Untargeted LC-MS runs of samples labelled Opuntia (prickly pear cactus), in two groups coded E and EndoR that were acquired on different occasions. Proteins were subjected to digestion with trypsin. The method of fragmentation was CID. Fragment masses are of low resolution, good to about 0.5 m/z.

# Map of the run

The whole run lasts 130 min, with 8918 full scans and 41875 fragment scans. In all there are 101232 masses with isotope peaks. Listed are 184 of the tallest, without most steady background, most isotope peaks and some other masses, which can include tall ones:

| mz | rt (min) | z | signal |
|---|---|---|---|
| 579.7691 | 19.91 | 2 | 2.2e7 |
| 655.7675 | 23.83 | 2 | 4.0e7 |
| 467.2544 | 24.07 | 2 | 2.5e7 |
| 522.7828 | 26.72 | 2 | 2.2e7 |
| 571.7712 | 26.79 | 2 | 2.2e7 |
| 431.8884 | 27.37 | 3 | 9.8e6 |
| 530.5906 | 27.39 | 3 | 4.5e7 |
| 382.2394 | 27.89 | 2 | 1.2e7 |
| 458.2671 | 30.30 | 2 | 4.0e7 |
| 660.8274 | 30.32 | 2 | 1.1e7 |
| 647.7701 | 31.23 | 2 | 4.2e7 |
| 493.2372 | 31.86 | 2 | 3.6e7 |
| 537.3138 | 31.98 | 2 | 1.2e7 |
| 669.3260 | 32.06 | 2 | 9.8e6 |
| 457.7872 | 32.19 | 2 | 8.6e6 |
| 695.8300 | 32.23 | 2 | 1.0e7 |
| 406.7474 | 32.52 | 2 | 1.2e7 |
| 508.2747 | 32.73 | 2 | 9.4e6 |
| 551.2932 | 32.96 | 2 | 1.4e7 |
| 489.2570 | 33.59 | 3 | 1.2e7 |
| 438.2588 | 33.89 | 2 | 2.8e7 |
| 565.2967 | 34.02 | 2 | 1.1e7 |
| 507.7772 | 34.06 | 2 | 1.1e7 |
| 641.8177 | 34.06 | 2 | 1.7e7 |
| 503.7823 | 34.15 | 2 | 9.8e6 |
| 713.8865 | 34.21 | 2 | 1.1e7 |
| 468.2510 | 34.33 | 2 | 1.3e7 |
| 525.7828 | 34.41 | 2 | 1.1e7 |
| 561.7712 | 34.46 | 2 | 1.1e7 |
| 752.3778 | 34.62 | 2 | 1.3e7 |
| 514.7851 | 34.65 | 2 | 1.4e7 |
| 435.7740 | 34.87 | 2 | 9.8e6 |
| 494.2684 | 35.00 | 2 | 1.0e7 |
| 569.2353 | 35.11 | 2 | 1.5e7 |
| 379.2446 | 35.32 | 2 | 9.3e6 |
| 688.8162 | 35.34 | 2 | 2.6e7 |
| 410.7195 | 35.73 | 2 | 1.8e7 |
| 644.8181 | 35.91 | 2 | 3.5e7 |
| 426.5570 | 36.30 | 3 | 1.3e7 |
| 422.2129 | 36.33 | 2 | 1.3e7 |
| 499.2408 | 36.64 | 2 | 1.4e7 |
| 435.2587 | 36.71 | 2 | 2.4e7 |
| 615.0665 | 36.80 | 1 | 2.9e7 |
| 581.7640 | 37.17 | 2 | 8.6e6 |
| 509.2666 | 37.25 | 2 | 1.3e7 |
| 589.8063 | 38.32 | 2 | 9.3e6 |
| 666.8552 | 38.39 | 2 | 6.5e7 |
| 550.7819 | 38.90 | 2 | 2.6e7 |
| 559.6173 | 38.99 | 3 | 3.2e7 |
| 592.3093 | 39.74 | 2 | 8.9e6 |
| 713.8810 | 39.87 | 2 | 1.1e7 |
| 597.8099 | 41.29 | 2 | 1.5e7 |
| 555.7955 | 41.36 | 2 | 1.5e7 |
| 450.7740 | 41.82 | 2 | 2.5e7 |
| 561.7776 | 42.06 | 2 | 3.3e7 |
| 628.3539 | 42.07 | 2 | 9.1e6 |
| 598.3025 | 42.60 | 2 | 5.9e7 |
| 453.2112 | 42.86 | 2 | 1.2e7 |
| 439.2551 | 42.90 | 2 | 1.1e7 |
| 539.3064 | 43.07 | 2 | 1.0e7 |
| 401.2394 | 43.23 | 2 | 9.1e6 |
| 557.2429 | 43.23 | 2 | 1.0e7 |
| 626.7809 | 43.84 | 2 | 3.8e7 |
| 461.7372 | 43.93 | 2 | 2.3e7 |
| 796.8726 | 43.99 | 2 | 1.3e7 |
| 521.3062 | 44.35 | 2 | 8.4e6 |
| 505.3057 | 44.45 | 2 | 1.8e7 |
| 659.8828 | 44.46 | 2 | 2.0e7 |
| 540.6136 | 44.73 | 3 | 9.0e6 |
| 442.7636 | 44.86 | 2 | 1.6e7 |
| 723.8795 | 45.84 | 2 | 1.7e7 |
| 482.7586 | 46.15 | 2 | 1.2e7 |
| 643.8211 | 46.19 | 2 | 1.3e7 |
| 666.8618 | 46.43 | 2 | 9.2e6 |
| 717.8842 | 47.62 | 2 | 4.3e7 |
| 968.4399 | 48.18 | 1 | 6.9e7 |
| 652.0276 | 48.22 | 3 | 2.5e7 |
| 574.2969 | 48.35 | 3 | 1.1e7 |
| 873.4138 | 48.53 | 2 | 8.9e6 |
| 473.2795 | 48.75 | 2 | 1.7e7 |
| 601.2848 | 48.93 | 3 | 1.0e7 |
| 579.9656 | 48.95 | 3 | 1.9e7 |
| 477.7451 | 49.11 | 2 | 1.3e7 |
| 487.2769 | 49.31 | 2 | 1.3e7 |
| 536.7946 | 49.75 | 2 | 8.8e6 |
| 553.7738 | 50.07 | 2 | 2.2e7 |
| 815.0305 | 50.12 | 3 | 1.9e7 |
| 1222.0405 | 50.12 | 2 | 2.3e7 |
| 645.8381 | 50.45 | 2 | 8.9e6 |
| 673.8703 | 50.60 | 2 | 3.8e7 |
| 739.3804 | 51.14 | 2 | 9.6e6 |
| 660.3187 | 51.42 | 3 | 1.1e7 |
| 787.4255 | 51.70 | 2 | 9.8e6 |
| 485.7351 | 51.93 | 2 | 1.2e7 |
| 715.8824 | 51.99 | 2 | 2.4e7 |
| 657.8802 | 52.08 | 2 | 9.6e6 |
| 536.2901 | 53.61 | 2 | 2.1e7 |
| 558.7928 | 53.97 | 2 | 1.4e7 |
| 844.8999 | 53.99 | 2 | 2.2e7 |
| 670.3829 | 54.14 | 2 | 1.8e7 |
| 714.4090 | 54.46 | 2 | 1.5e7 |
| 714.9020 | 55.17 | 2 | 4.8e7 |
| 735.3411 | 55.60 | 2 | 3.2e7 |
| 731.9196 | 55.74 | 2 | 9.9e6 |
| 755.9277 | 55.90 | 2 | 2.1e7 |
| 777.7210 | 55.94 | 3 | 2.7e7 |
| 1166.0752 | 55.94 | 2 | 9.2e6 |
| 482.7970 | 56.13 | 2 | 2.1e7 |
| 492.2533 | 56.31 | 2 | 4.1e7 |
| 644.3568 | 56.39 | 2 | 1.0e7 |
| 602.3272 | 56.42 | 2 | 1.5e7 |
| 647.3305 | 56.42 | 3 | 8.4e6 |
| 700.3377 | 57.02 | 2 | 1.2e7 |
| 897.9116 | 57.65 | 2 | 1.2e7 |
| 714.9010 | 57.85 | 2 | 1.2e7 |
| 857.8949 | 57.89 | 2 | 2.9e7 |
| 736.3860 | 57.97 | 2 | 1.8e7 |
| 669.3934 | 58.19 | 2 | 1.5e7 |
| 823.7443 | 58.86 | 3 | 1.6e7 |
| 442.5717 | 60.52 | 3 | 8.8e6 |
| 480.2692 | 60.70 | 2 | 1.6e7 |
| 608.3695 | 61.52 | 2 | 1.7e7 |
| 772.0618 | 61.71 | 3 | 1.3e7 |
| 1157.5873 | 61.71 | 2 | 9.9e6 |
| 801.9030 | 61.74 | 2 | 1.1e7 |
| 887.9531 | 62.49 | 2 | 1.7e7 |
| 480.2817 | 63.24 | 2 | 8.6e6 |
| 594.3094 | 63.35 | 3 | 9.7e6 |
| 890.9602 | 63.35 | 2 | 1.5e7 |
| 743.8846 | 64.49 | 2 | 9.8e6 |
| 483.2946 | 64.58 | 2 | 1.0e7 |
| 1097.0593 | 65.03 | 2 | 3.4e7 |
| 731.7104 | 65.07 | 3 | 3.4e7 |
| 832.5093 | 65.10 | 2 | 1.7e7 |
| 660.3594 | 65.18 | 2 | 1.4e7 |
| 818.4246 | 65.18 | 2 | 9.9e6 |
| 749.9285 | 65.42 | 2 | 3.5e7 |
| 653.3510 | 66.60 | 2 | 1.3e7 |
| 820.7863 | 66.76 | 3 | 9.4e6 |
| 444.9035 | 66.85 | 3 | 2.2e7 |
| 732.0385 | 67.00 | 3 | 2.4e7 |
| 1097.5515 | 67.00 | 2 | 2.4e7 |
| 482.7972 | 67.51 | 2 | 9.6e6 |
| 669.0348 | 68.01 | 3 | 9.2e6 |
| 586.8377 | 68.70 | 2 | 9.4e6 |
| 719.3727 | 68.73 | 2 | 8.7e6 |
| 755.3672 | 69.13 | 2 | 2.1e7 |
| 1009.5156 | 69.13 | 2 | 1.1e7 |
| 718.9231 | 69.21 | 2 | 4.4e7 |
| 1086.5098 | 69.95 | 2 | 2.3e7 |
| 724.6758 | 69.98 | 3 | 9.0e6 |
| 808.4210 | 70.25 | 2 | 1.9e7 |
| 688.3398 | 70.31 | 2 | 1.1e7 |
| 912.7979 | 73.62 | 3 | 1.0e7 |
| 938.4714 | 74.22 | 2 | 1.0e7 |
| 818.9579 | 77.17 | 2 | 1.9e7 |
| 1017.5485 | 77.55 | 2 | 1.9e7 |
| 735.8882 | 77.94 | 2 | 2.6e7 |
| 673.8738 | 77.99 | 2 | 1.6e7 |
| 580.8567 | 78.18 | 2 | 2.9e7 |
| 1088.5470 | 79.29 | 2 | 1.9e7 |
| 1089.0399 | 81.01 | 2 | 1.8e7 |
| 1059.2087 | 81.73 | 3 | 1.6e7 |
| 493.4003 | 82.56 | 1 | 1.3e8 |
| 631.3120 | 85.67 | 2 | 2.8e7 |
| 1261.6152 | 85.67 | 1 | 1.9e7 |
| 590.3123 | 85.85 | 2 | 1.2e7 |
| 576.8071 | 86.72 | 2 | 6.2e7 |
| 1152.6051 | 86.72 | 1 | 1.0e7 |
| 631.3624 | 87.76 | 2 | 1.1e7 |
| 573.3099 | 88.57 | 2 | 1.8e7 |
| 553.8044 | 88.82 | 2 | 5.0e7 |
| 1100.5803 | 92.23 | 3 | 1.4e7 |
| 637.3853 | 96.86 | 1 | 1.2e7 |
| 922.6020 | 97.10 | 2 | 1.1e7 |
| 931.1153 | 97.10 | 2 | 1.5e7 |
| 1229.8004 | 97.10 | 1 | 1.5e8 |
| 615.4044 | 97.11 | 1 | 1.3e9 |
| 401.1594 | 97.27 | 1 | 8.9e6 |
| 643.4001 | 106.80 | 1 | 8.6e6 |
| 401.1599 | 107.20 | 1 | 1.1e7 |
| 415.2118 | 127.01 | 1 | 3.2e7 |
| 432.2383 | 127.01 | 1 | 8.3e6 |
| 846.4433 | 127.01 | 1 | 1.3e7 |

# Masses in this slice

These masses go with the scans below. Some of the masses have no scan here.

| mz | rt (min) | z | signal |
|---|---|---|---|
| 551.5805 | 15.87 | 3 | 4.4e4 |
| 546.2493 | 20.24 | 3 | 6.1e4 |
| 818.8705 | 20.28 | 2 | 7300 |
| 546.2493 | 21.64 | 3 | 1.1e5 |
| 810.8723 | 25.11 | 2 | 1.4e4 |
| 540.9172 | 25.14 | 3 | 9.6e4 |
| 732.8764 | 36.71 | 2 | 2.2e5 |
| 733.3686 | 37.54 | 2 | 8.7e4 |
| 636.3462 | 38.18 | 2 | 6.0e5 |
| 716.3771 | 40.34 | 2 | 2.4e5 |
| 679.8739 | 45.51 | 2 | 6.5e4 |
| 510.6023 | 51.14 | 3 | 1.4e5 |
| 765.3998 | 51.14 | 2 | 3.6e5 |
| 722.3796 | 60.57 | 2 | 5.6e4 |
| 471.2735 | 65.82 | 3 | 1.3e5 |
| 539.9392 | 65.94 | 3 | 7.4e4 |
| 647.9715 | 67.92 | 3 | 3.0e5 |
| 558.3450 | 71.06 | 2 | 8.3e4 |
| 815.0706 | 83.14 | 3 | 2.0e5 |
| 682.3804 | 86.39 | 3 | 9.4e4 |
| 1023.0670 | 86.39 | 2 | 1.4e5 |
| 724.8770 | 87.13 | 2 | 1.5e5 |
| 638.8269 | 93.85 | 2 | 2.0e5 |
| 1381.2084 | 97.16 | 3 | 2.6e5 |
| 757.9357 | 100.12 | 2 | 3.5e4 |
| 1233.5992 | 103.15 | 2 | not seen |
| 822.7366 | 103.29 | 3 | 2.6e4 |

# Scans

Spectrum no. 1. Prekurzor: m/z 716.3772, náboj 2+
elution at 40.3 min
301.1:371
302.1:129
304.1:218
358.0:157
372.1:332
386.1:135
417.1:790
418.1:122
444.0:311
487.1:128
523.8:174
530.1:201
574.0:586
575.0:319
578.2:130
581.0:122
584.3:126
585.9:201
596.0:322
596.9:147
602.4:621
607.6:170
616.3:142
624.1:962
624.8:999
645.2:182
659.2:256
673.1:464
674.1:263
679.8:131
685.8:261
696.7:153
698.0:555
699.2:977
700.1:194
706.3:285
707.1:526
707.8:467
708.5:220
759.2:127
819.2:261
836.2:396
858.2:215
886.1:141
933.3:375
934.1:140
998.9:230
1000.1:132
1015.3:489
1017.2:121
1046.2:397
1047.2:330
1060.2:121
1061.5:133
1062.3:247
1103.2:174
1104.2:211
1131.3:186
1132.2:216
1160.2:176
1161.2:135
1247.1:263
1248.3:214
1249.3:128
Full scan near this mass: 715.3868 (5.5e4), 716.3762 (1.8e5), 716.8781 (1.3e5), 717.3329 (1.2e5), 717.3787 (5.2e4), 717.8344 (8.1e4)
Ions assigned: 301.1 y3 +PGK, 372.1 y4 +A, 487.1 y5 +D, 574.0 y6 +S, 673.1 y7 +V, 836.2 y8 +Y, 1046.2 y10 +PI, 523.8 y10²⁺, 1160.2 y12 +GG, 624.1 y13²⁺ +S, 386.1 b5, 596.0 b7 +PI, 759.2 b8 +Y, 858.2 b9 +V, 1060.2 b11 +SD, 1131.3 b12 +A, 819.2 y8-NH3, 578.2 b7-H2O, 358.0 a5, 707.1 precursor-H2O²⁺, 596.9 b7 isotope, 674.1 y7 isotope, 1047.2 y10 isotope, 1161.2 y12 isotope
Leading candidate: AISGGPIYVSDAPGK
Reliability: 99%

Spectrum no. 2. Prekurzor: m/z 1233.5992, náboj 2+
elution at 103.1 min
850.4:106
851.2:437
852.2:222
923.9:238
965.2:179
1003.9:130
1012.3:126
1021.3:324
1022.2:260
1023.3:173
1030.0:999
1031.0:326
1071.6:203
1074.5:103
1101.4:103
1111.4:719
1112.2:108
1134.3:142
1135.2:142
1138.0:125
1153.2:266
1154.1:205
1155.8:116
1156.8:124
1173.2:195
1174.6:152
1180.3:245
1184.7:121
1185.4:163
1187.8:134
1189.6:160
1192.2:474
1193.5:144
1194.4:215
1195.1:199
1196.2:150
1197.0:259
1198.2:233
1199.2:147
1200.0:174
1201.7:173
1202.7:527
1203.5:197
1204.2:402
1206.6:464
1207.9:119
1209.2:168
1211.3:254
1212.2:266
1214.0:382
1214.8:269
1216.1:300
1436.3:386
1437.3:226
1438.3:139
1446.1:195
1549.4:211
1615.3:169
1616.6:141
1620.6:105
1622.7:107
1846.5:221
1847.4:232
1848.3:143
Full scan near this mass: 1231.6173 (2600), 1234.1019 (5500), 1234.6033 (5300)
Ions assigned: 851.2 y7, 1021.3 y9 +GI, 1134.3 y10 +L, 1436.3 y13 +SSQ, 1549.4 y14 +L, 1620.6 y15 +A, 1846.5 y17 +PE, 923.9 y17²⁺, 1111.4 y20²⁺ +YPD, 1204.2 b11, 1012.3 b9-H2O, 1030.0 y19²⁺ or b9, 852.2 y7 isotope, 1022.2 y9 isotope, 1437.3 y13 isotope, 1847.4 y17 isotope
Leading candidate: EDYPDPEALSSQLGILFDDLTK
Reliability: 90%

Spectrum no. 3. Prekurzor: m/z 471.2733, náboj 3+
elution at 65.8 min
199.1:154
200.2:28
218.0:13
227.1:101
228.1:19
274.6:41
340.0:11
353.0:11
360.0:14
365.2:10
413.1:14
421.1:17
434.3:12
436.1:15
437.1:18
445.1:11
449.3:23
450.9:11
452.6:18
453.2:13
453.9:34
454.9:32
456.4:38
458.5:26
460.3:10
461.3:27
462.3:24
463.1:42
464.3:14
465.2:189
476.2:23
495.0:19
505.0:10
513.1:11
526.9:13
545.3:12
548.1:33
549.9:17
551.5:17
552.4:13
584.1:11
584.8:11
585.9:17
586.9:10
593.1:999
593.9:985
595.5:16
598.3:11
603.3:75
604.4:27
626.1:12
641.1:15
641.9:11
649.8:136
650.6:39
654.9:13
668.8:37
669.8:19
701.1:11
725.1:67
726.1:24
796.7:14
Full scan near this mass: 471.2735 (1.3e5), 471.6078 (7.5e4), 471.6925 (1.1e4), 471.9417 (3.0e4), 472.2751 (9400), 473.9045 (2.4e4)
Ions assigned: 476.2 y8²⁺, 593.1 y10²⁺ +SF, 649.8 y11²⁺ +I, 227.1 b2 +II, 461.3 b4 +SF, 199.1 a2, 465.2 precursor-H2O³⁺
Leading candidate: IISFHLDILNAR
Reliability: 99%

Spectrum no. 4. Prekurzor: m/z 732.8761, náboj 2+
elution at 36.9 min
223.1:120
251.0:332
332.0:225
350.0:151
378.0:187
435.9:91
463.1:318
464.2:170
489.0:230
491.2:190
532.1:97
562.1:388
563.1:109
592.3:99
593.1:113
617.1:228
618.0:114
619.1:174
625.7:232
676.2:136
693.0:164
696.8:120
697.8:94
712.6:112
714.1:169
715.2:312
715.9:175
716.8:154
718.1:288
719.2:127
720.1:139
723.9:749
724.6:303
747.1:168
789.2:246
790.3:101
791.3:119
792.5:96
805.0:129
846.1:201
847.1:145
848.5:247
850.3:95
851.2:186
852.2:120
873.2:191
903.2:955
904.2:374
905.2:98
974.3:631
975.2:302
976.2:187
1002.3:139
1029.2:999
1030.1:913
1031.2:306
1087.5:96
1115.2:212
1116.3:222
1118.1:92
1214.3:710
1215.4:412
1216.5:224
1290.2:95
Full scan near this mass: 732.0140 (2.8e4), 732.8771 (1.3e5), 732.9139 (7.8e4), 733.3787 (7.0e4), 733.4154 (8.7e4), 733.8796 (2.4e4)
Ions assigned: 489.0 y4, 617.1 y5 +Q, 718.1 y6 +T, 789.2 y7 +A, 846.1 y8 +G, 903.2 y9 +G, 974.3 y10 +A, 1087.5 y11 +I, 625.7 y12²⁺ +Y, 378.0 b3 +VDY, 491.2 b4 +I, 562.1 b5 +A, 619.1 b6 +G, 676.2 b7 +G, 747.1 b8 +A, 350.0 a3, 463.1 a4, 723.9 precursor-H2O²⁺, 724.6 precursor-NH3²⁺, 563.1 b5 isotope, 618.0 y5 isotope, 719.2 y6 isotope, 790.3 y7 isotope, 904.2 y9 isotope, 975.2 y10 isotope
Leading candidate: VDYIAGGATQNSIR
Reliability: 99%

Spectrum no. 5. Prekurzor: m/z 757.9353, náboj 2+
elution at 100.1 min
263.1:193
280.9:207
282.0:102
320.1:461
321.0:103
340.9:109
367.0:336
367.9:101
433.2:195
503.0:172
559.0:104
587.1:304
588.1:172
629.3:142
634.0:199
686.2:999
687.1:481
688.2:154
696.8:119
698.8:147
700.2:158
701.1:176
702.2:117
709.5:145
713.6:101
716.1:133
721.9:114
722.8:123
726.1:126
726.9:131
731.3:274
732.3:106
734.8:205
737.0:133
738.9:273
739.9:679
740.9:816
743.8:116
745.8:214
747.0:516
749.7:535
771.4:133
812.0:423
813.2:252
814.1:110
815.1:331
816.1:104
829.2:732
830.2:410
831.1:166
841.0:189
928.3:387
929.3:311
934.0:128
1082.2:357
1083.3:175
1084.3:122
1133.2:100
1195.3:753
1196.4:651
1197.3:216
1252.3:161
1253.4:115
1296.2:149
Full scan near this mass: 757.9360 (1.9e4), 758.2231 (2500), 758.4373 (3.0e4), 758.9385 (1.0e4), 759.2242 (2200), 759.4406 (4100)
Ions assigned: 263.1 y2 +PF, 320.1 y3 +G, 433.2 y4 +I, 629.3 y6 +PV, 686.2 y7 +G, 815.1 y8 +E, 928.3 y9 +L, 587.1 b5, 700.2 b6 +L, 829.2 b7 +E, 1082.2 b10 +GPV, 1195.3 b11 +I, 1252.3 b12 +G, 559.0 a5, 749.7 precursor-NH3²⁺, 687.1 y7 isotope, 816.1 y8 isotope, 830.2 b7 isotope, 1083.3 b10 isotope, 1196.4 b11 isotope, 1253.4 b12 isotope
Leading candidate: IFVNILEGPVIGPF
Reliability: 99%

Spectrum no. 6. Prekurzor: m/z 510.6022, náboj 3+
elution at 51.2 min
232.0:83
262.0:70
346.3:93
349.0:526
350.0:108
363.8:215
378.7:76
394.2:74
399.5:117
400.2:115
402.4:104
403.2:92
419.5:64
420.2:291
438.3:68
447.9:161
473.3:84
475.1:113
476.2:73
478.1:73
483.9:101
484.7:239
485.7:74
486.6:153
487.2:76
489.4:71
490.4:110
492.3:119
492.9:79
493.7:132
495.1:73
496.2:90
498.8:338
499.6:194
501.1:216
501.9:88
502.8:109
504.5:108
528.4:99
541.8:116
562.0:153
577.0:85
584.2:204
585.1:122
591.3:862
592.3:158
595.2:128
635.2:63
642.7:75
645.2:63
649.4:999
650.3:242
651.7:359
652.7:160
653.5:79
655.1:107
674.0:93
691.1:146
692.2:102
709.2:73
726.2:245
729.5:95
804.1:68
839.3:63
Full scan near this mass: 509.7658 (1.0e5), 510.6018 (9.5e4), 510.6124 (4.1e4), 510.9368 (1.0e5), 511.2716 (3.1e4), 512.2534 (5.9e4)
Ions assigned: 262.0 y2 +SR, 349.0 y3 +S, 447.9 y4 +V, 562.0 y5 +N, 691.1 y6 +E, 804.1 y7 +I, 402.4 y7²⁺, 438.3 y8²⁺ +A, 651.7 y12²⁺, 584.2 b5, 655.1 b6 +A, 726.2 b7 +A, 363.8 b7²⁺, 839.3 b8 +I, 420.2 b8²⁺, 484.7 b9²⁺ +E, 541.8 b10²⁺ +N, 591.3 b11²⁺ +V, 504.5 precursor-H2O³⁺
Leading candidate: LDQLNAAIENVSSR
Reliability: 99%

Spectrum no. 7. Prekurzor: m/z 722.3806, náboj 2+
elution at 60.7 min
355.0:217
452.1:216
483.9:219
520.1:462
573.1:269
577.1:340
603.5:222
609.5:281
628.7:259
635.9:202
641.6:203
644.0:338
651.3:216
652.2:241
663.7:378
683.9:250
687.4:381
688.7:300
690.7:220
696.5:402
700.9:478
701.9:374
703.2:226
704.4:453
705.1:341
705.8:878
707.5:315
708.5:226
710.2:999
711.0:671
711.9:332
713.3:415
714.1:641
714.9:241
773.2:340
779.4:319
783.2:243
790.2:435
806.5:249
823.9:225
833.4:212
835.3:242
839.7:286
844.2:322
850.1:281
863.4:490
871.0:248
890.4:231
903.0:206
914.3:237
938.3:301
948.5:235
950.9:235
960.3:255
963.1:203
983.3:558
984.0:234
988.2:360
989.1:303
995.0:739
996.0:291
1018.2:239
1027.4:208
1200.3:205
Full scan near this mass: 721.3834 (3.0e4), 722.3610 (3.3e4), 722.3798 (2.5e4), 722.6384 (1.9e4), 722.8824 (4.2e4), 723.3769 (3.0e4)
Ions assigned: none made
Leading candidate: not identified

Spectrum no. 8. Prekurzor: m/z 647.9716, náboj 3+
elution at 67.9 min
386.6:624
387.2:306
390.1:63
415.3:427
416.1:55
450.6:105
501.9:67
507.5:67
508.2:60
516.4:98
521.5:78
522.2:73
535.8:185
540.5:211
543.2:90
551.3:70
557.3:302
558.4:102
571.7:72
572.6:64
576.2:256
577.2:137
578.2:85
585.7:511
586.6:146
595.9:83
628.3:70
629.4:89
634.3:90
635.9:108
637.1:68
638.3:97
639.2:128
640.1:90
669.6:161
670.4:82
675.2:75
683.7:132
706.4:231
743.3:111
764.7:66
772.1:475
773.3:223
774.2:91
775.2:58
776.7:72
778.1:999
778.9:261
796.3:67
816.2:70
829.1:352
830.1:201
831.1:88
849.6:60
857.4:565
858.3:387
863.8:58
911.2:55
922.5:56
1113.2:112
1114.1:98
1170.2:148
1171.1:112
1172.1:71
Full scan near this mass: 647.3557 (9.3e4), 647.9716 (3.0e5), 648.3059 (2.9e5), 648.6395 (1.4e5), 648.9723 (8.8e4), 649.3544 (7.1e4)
Ions assigned: 390.1 y3 +NEK, 576.2 y4 +W, 675.2 y5 +V, 772.1 y6 +P, 386.6 y6²⁺, 829.1 y7 +G, 450.6 y8²⁺ +A, 516.4 y9²⁺ +M, 857.4 y14²⁺, 796.3 b6, 911.2 b7 +D, 521.5 b8²⁺ +M, 1113.2 b9 +A, 557.3 b9²⁺, 1170.2 b10 +G, 585.7 b10²⁺, 634.3 b11²⁺ +P, 683.7 b12²⁺ +V, 776.7 b13²⁺ +W, 778.1 b6-H2O, 415.3 y7²⁺ or b3, 773.3 y6 isotope, 830.1 y7 isotope, 1114.1 b9 isotope, 1171.1 b10 isotope
Leading candidate: VEWMHIDMAGPVWNEK
Reliability: 99%

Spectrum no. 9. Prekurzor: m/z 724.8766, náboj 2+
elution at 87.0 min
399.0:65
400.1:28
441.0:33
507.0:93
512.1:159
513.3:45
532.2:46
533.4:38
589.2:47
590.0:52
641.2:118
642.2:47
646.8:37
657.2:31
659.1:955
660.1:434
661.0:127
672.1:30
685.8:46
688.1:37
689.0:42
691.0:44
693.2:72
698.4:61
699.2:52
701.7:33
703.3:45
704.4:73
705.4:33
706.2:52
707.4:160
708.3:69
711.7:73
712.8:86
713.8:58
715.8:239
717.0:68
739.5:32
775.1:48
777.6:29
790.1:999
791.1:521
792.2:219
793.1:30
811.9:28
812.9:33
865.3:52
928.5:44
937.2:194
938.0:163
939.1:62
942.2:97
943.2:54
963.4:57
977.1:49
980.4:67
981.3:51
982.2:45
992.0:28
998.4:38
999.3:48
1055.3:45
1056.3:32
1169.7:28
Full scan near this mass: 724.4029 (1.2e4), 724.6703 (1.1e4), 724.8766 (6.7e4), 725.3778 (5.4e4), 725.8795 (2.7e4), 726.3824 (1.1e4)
Ions assigned: 507.0 y5, 693.2 y7 +SV, 790.1 y8 +P, 937.2 y9 +F, 399.0 b4, 512.1 b5 +L, 659.1 b6 +F, 942.2 b9 +PSV, 641.2 b6-H2O, 715.8 precursor-H2O²⁺, 513.3 b5 isotope, 642.2 b6-H2O isotope, 660.1 b6 isotope, 791.1 y8 isotope, 943.2 b9 isotope
Leading candidate: VLDALFPSVLGGTC(+57.02)
Reliability: 98%

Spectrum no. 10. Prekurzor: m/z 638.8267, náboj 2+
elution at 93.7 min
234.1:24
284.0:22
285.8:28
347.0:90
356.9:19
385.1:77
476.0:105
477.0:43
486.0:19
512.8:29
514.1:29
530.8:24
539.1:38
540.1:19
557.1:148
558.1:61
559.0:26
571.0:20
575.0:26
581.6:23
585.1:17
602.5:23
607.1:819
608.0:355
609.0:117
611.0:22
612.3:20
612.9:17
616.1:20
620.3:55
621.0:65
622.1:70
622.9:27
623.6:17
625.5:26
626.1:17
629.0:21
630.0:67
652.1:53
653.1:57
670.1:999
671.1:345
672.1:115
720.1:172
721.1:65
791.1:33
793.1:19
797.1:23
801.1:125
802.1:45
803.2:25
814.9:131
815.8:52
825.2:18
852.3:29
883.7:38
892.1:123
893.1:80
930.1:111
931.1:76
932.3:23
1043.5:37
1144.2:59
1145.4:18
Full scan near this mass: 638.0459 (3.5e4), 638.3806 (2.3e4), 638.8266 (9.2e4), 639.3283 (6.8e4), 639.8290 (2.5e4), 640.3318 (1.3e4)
Ions assigned: 347.0 y3 +LTN, 476.0 y4 +E, 607.1 y5 +M, 720.1 y6 +I, 791.1 y7 +A, 892.1 y8 +T, 285.8 b3 +GDI, 385.1 b4 +V, 486.0 b5 +T, 557.1 b6 +A, 670.1 b7 +I, 801.1 b8 +M, 930.1 b9 +E, 1043.5 b10 +L, 539.1 b6-H2O, 652.1 b7-H2O, 477.0 y4 isotope, 558.1 b6 isotope, 608.0 y5 isotope, 671.1 b7 isotope, 721.1 y6 isotope, 802.1 b8 isotope, 893.1 y8 isotope, 931.1 b9 isotope
Leading candidate: GDIVTAIMELTN
Reliability: 99%

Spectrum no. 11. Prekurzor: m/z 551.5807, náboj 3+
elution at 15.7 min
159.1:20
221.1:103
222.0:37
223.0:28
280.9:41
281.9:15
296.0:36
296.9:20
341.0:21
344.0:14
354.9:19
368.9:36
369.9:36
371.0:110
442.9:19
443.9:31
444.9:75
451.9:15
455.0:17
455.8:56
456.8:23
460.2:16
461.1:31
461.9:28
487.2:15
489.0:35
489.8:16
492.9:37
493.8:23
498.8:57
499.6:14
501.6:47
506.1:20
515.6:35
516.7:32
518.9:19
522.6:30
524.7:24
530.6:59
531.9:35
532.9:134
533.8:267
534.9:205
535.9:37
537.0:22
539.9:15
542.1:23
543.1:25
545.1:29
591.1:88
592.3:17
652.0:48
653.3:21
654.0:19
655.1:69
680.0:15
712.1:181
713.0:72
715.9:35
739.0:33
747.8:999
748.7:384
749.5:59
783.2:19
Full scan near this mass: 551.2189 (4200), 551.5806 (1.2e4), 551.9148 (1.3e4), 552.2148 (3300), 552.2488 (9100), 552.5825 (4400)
Ions assigned: 591.1 y10²⁺, 712.1 y12²⁺ +NK, 747.8 y13²⁺ +A, 533.8 y9-H2O²⁺
Leading candidate: SAANKPGM(+15.99)EVDNEM(+15.99)K
Reliability: 99%

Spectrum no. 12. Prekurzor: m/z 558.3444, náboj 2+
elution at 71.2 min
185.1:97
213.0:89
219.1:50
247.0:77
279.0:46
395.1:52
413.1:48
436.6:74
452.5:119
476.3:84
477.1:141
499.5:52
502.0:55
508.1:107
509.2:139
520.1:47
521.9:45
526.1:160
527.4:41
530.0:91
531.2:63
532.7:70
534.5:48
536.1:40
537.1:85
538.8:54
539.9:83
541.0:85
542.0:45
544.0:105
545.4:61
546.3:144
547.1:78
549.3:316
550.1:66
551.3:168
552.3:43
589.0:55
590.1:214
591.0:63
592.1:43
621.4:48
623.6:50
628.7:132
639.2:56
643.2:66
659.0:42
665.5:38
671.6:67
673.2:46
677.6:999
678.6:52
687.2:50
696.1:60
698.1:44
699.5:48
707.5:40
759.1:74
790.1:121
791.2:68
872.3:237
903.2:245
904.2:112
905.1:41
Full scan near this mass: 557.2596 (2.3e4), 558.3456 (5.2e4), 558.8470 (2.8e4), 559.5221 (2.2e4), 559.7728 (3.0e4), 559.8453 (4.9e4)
Ions assigned: 477.1 y4, 590.1 y5 +I, 790.1 y7 +SL, 903.2 y8 +L, 213.0 b2 +VL, 413.1 b4 +LS, 526.1 b5 +L, 395.1 b4-H2O, 508.1 b5-H2O, 185.1 a2, 549.3 precursor-H2O²⁺, 591.0 y5 isotope, 791.2 y7 isotope, 904.2 y8 isotope
Leading candidate: VLLSLIGWSK
Reliability: 99%

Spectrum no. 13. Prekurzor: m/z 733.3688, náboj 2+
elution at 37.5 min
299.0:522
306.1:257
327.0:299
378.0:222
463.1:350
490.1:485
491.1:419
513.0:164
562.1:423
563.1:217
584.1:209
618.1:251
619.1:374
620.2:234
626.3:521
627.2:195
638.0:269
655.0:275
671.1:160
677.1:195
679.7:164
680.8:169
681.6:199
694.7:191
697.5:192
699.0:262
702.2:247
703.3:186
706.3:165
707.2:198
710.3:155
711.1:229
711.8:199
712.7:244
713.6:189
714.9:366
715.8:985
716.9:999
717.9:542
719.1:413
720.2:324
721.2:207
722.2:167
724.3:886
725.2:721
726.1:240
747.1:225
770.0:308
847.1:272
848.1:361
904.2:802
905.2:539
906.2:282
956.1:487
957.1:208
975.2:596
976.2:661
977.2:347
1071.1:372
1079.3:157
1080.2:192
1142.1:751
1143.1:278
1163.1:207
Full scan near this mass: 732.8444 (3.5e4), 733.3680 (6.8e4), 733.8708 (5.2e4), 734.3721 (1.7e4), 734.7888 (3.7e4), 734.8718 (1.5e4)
Relative to scan 4, this peptide measures about 0.99 Da heavier. Shared peaks include that scan's b3, b5, b6 and b8.
Ions assigned: 490.1 y4, 618.1 y5 +Q, 719.1 y6 +T, 847.1 y8 +GA, 904.2 y9 +G, 975.2 y10 +A, 626.3 y12²⁺ +YI, 378.0 b3 +VDY, 562.1 b5 +IA, 619.1 b6 +G, 747.1 b8 +GA, 848.1 b9 +T, 976.2 b10 +Q, 463.1 a4, 724.3 precursor-H2O²⁺, 905.2 y9 isotope, 977.2 b10 isotope
Leading candidate: VDYIAGGATQN(+0.98)SIR
Reliability: 85%
Close rivals: VDYIAGGATQ(+0.98)NSIR, 5%

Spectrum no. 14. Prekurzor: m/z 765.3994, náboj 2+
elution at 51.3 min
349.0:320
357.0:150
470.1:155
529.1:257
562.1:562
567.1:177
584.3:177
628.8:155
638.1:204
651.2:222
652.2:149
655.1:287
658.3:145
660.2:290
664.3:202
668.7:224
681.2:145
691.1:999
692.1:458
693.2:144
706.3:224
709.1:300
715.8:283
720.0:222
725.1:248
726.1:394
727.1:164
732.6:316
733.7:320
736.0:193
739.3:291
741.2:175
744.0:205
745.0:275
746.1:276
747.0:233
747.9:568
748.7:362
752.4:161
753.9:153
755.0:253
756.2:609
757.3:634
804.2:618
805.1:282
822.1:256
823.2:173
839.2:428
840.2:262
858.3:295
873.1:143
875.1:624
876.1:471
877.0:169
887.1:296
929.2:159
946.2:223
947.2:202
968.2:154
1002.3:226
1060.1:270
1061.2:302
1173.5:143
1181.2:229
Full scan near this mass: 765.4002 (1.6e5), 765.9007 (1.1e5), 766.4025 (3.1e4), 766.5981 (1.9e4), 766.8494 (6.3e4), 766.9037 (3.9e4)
Same neutral mass as scan 6, at another charge and at about the same time. Shared peaks include that scan's b6, b7, b8, y3, y5, y6 and y7.
Ions assigned: 349.0 y3 +SSR, 562.1 y5 +NV, 691.1 y6 +E, 804.2 y7 +I, 875.1 y8 +A, 946.2 y9 +A, 1173.5 y11 +LN, 651.2 y12²⁺ +Q, 357.0 b3 +LDQ, 470.1 b4 +L, 655.1 b6 +NA, 726.1 b7 +A, 839.2 b8 +I, 968.2 b9 +E, 929.2 y9-NH3, 567.1 b5-NH3, 638.1 b6-NH3, 822.1 b8-NH3, 756.2 precursor-H2O²⁺, 692.1 y6 isotope, 727.1 b7 isotope, 805.1 y7 isotope, 823.2 b8-NH3 isotope, 840.2 b8 isotope
Leading candidate: LDQLNAAIENVSSR
Reliability: 99%

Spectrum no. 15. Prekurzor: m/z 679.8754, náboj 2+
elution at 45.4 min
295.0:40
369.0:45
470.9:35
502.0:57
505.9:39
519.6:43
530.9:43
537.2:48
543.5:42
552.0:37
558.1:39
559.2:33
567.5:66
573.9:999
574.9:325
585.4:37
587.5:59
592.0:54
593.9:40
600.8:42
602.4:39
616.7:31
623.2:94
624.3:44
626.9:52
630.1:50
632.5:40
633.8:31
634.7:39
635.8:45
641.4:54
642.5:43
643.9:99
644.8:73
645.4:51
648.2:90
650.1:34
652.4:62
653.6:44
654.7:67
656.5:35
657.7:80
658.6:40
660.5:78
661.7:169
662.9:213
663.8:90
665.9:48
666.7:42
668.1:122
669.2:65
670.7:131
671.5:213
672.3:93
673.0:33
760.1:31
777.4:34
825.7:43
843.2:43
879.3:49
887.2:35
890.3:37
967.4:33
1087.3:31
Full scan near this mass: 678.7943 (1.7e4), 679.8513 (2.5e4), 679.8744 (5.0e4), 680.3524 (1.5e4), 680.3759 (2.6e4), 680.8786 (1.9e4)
Ions assigned: 573.9 y10²⁺, 670.7 precursor-H2O²⁺
Leading candidate: VIPAVDYVQAQR
Reliability: 85%
Close rivals: something unlisted, 15%

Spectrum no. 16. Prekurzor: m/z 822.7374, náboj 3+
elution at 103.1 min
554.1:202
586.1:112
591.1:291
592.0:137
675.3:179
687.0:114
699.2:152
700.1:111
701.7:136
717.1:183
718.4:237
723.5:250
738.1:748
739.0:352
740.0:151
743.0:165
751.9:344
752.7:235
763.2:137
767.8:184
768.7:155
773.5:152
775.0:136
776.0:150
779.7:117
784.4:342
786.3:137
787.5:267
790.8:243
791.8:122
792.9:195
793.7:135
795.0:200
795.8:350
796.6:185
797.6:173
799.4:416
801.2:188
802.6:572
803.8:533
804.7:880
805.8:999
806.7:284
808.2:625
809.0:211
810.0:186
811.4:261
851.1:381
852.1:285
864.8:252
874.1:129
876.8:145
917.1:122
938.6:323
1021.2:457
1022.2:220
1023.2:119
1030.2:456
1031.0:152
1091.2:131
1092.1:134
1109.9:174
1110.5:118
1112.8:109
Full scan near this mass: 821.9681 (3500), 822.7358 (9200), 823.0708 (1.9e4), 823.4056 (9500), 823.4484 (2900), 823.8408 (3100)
Ions assigned: 591.1 y5, 738.1 y6 +F, 851.1 y7 +L, 1021.2 y9 +GI, 675.3 y12²⁺ +SQL, 717.1 b6, 917.1 b8 +EA, 1030.2 b9 +L, 751.9 b14²⁺, 808.2 b15²⁺ +I, 864.8 b16²⁺ +L, 938.6 b17²⁺ +F, 1109.9 b20²⁺ +DDL, 592.0 y5 isotope, 739.0 y6 isotope, 1022.2 y9 isotope, 1031.0 b9 isotope
Leading candidate: EDYPDPEALSSQLGILFDDLTK
Reliability: 90%

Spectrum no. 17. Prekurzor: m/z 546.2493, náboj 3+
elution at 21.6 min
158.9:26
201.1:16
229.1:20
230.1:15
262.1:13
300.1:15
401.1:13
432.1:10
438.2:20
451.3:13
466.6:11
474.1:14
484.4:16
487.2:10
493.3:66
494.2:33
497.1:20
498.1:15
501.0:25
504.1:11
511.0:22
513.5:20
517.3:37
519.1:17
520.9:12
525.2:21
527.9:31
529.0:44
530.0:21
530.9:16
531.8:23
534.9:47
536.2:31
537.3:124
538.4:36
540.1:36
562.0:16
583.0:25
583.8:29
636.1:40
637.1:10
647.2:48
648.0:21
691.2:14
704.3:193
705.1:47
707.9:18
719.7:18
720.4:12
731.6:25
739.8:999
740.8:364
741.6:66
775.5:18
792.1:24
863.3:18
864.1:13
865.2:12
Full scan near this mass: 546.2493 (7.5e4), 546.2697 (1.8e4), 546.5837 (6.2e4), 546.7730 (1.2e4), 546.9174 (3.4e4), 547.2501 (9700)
Ions assigned: 534.9 y9²⁺, 704.3 y12²⁺ +NKP, 739.8 y13²⁺ +A, 158.9 b2 +SA
Leading candidate: SAANKPGM(+15.99)EVDNEMK
Reliability: 55%
Close rivals: SAANKPGMEVDNEM(+15.99)K, 40%

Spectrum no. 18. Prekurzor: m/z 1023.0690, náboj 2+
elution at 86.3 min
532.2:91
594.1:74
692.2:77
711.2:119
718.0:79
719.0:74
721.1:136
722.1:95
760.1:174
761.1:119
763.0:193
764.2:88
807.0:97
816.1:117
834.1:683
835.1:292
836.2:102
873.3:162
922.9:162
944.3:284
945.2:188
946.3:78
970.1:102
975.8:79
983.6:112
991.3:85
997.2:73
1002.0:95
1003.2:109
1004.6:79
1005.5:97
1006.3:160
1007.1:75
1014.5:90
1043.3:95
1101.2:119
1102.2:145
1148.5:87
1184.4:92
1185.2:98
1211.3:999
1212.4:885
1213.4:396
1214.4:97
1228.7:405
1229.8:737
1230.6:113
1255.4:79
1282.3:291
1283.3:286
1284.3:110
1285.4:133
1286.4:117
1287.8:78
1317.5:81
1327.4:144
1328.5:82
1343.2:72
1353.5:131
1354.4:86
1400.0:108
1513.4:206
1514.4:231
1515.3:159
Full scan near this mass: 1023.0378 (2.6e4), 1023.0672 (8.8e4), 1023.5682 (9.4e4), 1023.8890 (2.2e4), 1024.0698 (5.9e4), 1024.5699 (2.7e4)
Ions assigned: 760.1 y7, 873.3 y8 +L, 944.3 y9 +A, 1043.3 y10 +V, 1211.3 y12 +PA, 1282.3 y13 +A, 1353.5 y14 +A, 1513.4 y15 +C(+57.02), 532.2 b5, 692.2 b6 +C(+57.02), 763.0 b7 +A, 834.1 b8 +A, 1101.2 b11 +PAV, 1285.4 b13 +AL, 816.1 b8-H2O, 764.2 b7 isotope, 835.1 b8 isotope, 945.2 y9 isotope, 1212.4 y12 isotope, 1283.3 y13 isotope, 1286.4 b13 isotope, 1354.4 y14 isotope, 1514.4 y15 isotope
Leading candidate: LYAAIC(+57.02)AAPAVALGSWGLLK
Reliability: 90%

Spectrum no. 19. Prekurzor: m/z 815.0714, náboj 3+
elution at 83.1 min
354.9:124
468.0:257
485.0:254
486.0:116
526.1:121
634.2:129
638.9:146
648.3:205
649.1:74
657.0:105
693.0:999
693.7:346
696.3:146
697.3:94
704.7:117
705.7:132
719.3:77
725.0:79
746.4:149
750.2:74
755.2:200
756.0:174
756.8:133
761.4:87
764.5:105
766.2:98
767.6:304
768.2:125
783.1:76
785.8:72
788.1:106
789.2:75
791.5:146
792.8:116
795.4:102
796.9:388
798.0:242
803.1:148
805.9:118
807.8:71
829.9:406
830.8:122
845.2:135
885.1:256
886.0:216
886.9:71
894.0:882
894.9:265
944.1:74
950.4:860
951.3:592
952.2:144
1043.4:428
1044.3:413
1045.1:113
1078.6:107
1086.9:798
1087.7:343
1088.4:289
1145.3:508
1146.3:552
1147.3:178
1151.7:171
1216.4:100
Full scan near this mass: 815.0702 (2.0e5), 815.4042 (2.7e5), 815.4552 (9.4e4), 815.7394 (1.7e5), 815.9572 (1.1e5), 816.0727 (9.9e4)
Ions assigned: 845.2 y7, 756.8 y13²⁺, 829.9 y14²⁺ +F, 894.0 y15²⁺ +Q, 950.4 y16²⁺ +I, 1043.4 y17²⁺ +W, 1086.9 y18²⁺ +S, 725.0 y18³⁺, 693.7 b13²⁺, 750.2 b14²⁺ +L, 634.2 y16³⁺ or y11²⁺, 696.3 y6-H2O or y17³⁺
Leading candidate: AAGASWIQFDEPLLVMDLDSHK
Reliability: 90%

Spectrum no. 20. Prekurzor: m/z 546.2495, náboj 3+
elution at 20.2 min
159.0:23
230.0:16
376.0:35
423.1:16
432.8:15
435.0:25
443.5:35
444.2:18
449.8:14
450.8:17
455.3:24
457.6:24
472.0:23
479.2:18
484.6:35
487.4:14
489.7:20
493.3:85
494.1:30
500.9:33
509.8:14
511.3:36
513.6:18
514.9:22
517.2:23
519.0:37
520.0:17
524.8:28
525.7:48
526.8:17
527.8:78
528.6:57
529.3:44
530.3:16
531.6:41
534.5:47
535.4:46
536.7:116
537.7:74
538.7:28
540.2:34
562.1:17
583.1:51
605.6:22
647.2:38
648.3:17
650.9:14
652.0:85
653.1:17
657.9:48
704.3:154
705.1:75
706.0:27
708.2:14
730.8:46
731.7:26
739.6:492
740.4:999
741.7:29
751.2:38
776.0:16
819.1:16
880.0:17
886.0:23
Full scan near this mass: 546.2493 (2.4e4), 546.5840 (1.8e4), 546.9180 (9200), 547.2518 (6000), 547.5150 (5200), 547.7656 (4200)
Relative to scan 11, this peptide measures about 15.99 Da lighter. Shifted by that mass, divided by the ion's charge: that scan's y10²⁺ to 583.1, y12²⁺ to 704.3, y13²⁺ to 739.6.
Ions assigned: 652.0 y5, 751.2 y6 +V, 583.1 y10²⁺, 647.2 y11²⁺ +K, 704.3 y12²⁺ +N, 739.6 y13²⁺ +A, 159.0 b2 +SA, 472.0 b5 +ANK, 443.5 b9²⁺, 493.3 b10²⁺ +V, 653.1 y5 isotope
Leading candidate: SAANKPGMEVDNEM(+15.99)K
Reliability: 99%

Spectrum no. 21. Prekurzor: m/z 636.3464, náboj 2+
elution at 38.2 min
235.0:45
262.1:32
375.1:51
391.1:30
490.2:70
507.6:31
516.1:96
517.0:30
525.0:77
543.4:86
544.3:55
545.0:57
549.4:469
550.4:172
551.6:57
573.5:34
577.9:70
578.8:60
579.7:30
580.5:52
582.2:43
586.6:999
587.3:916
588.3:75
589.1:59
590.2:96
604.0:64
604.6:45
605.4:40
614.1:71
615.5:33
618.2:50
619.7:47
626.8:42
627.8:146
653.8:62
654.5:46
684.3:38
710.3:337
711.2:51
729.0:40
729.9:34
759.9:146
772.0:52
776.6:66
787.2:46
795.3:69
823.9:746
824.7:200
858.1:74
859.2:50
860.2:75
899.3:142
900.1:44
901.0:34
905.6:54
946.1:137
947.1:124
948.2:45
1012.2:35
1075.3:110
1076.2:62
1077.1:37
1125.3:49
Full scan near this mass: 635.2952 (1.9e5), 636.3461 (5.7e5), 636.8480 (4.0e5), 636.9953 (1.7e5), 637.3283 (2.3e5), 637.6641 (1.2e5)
Ions assigned: 543.4 y5, 946.1 y9, 1075.3 y10 +E, 586.6 y11²⁺ +P, 614.1 b6, 899.3 b9 +DGI, 1125.3 b11 +LL, 900.1 b9 isotope, 1076.2 y10 isotope
Leading candidate: VPESSNDGILLK
Reliability: 99%

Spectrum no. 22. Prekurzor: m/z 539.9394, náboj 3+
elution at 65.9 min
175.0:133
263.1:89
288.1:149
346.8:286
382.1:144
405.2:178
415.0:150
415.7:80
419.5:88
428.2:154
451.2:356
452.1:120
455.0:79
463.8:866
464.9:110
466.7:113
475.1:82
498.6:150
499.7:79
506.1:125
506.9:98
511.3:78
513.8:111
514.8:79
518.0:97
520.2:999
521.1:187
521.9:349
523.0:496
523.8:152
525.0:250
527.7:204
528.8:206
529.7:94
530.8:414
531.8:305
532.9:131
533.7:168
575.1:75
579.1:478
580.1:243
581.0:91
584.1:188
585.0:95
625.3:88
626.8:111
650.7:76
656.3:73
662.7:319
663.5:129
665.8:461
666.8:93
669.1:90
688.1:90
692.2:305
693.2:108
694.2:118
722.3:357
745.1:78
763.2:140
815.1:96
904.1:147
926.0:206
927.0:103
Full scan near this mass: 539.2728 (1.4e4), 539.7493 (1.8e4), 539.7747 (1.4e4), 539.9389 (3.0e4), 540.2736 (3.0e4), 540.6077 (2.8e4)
Ions assigned: 175.0 y1 +R, 288.1 y2 +I, 451.2 y3 +Y, 579.1 y4 +Q, 692.2 y5 +L, 763.2 y6 +A, 382.1 y6²⁺, 475.1 y7²⁺ +W, 669.1 b6, 428.2 b7²⁺ +W, 463.8 b8²⁺ +A, 520.2 b9²⁺ +L, 584.1 b10²⁺ +Q, 665.8 b11²⁺ +Y, 722.3 b12²⁺ +I, 511.3 b9-H2O²⁺, 575.1 b10-H2O²⁺, 452.1 y3 isotope, 580.1 y4 isotope, 693.2 y5 isotope
Leading candidate: HTDVTDWALQYIR
Reliability: 99%

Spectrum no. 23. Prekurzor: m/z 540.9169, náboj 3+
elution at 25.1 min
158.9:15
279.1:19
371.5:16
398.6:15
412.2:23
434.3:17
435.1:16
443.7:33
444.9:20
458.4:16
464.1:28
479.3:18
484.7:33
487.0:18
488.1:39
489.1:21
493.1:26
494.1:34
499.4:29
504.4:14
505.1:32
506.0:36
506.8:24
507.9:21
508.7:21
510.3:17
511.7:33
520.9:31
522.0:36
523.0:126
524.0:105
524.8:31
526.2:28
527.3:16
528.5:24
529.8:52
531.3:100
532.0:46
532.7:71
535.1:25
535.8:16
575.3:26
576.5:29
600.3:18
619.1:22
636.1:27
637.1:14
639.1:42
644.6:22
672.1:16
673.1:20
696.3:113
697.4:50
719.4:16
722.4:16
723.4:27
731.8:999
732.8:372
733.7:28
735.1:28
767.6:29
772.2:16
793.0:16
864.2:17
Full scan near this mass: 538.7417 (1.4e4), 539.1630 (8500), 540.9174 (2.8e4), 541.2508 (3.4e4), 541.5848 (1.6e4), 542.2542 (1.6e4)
Compared with scan 20, the neutral mass is about 16.00 Da lighter. Recurring here: scan 20's b9²⁺. Shifted by that mass, divided by the ion's charge: that scan's y10²⁺ to 575.3, y12²⁺ to 696.3, y13²⁺ to 731.8.
Ions assigned: 575.3 y10²⁺, 696.3 y12²⁺ +NK, 731.8 y13²⁺ +A, 767.6 y14²⁺ +A, 443.7 b9²⁺
Leading candidate: SAANKPGMEVDNEMK
Reliability: 99%

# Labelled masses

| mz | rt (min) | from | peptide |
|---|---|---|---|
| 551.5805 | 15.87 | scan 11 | SAANKPGM(+15.99)EVDNEM(+15.99)K |
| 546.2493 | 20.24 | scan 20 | SAANKPGMEVDNEM(+15.99)K |
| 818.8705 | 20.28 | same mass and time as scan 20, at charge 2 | SAANKPGMEVDNEM(+15.99)K |
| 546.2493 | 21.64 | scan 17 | SAANKPGM(+15.99)EVDNEMK (site uncertain) |
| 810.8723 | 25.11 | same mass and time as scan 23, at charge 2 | SAANKPGMEVDNEMK |
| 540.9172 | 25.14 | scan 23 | SAANKPGMEVDNEMK |
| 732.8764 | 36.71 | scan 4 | VDYIAGGATQNSIR |
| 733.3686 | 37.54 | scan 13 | VDYIAGGATQN(+0.98)SIR (site uncertain) |
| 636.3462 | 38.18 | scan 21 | VPESSNDGILLK |
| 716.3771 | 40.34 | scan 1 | AISGGPIYVSDAPGK |
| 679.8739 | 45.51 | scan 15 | VIPAVDYVQAQR |
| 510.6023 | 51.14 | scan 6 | LDQLNAAIENVSSR |
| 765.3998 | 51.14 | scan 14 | LDQLNAAIENVSSR |
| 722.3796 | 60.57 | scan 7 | unlabelled |
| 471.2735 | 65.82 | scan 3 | IISFHLDILNAR |
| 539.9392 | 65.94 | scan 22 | HTDVTDWALQYIR |
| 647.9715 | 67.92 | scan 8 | VEWMHIDMAGPVWNEK |
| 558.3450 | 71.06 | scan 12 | VLLSLIGWSK |
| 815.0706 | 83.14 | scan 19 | AAGASWIQFDEPLLVMDLDSHK |
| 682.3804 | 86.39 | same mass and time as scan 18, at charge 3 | LYAAIC(+57.02)AAPAVALGSWGLLK |
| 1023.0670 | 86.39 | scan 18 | LYAAIC(+57.02)AAPAVALGSWGLLK |
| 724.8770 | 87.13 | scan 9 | VLDALFPSVLGGTC(+57.02) |
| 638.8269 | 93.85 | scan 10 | GDIVTAIMELTN |
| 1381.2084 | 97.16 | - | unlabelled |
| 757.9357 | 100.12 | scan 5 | IFVNILEGPVIGPF |
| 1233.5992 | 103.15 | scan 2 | EDYPDPEALSSQLGILFDDLTK |
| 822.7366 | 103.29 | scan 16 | EDYPDPEALSSQLGILFDDLTK |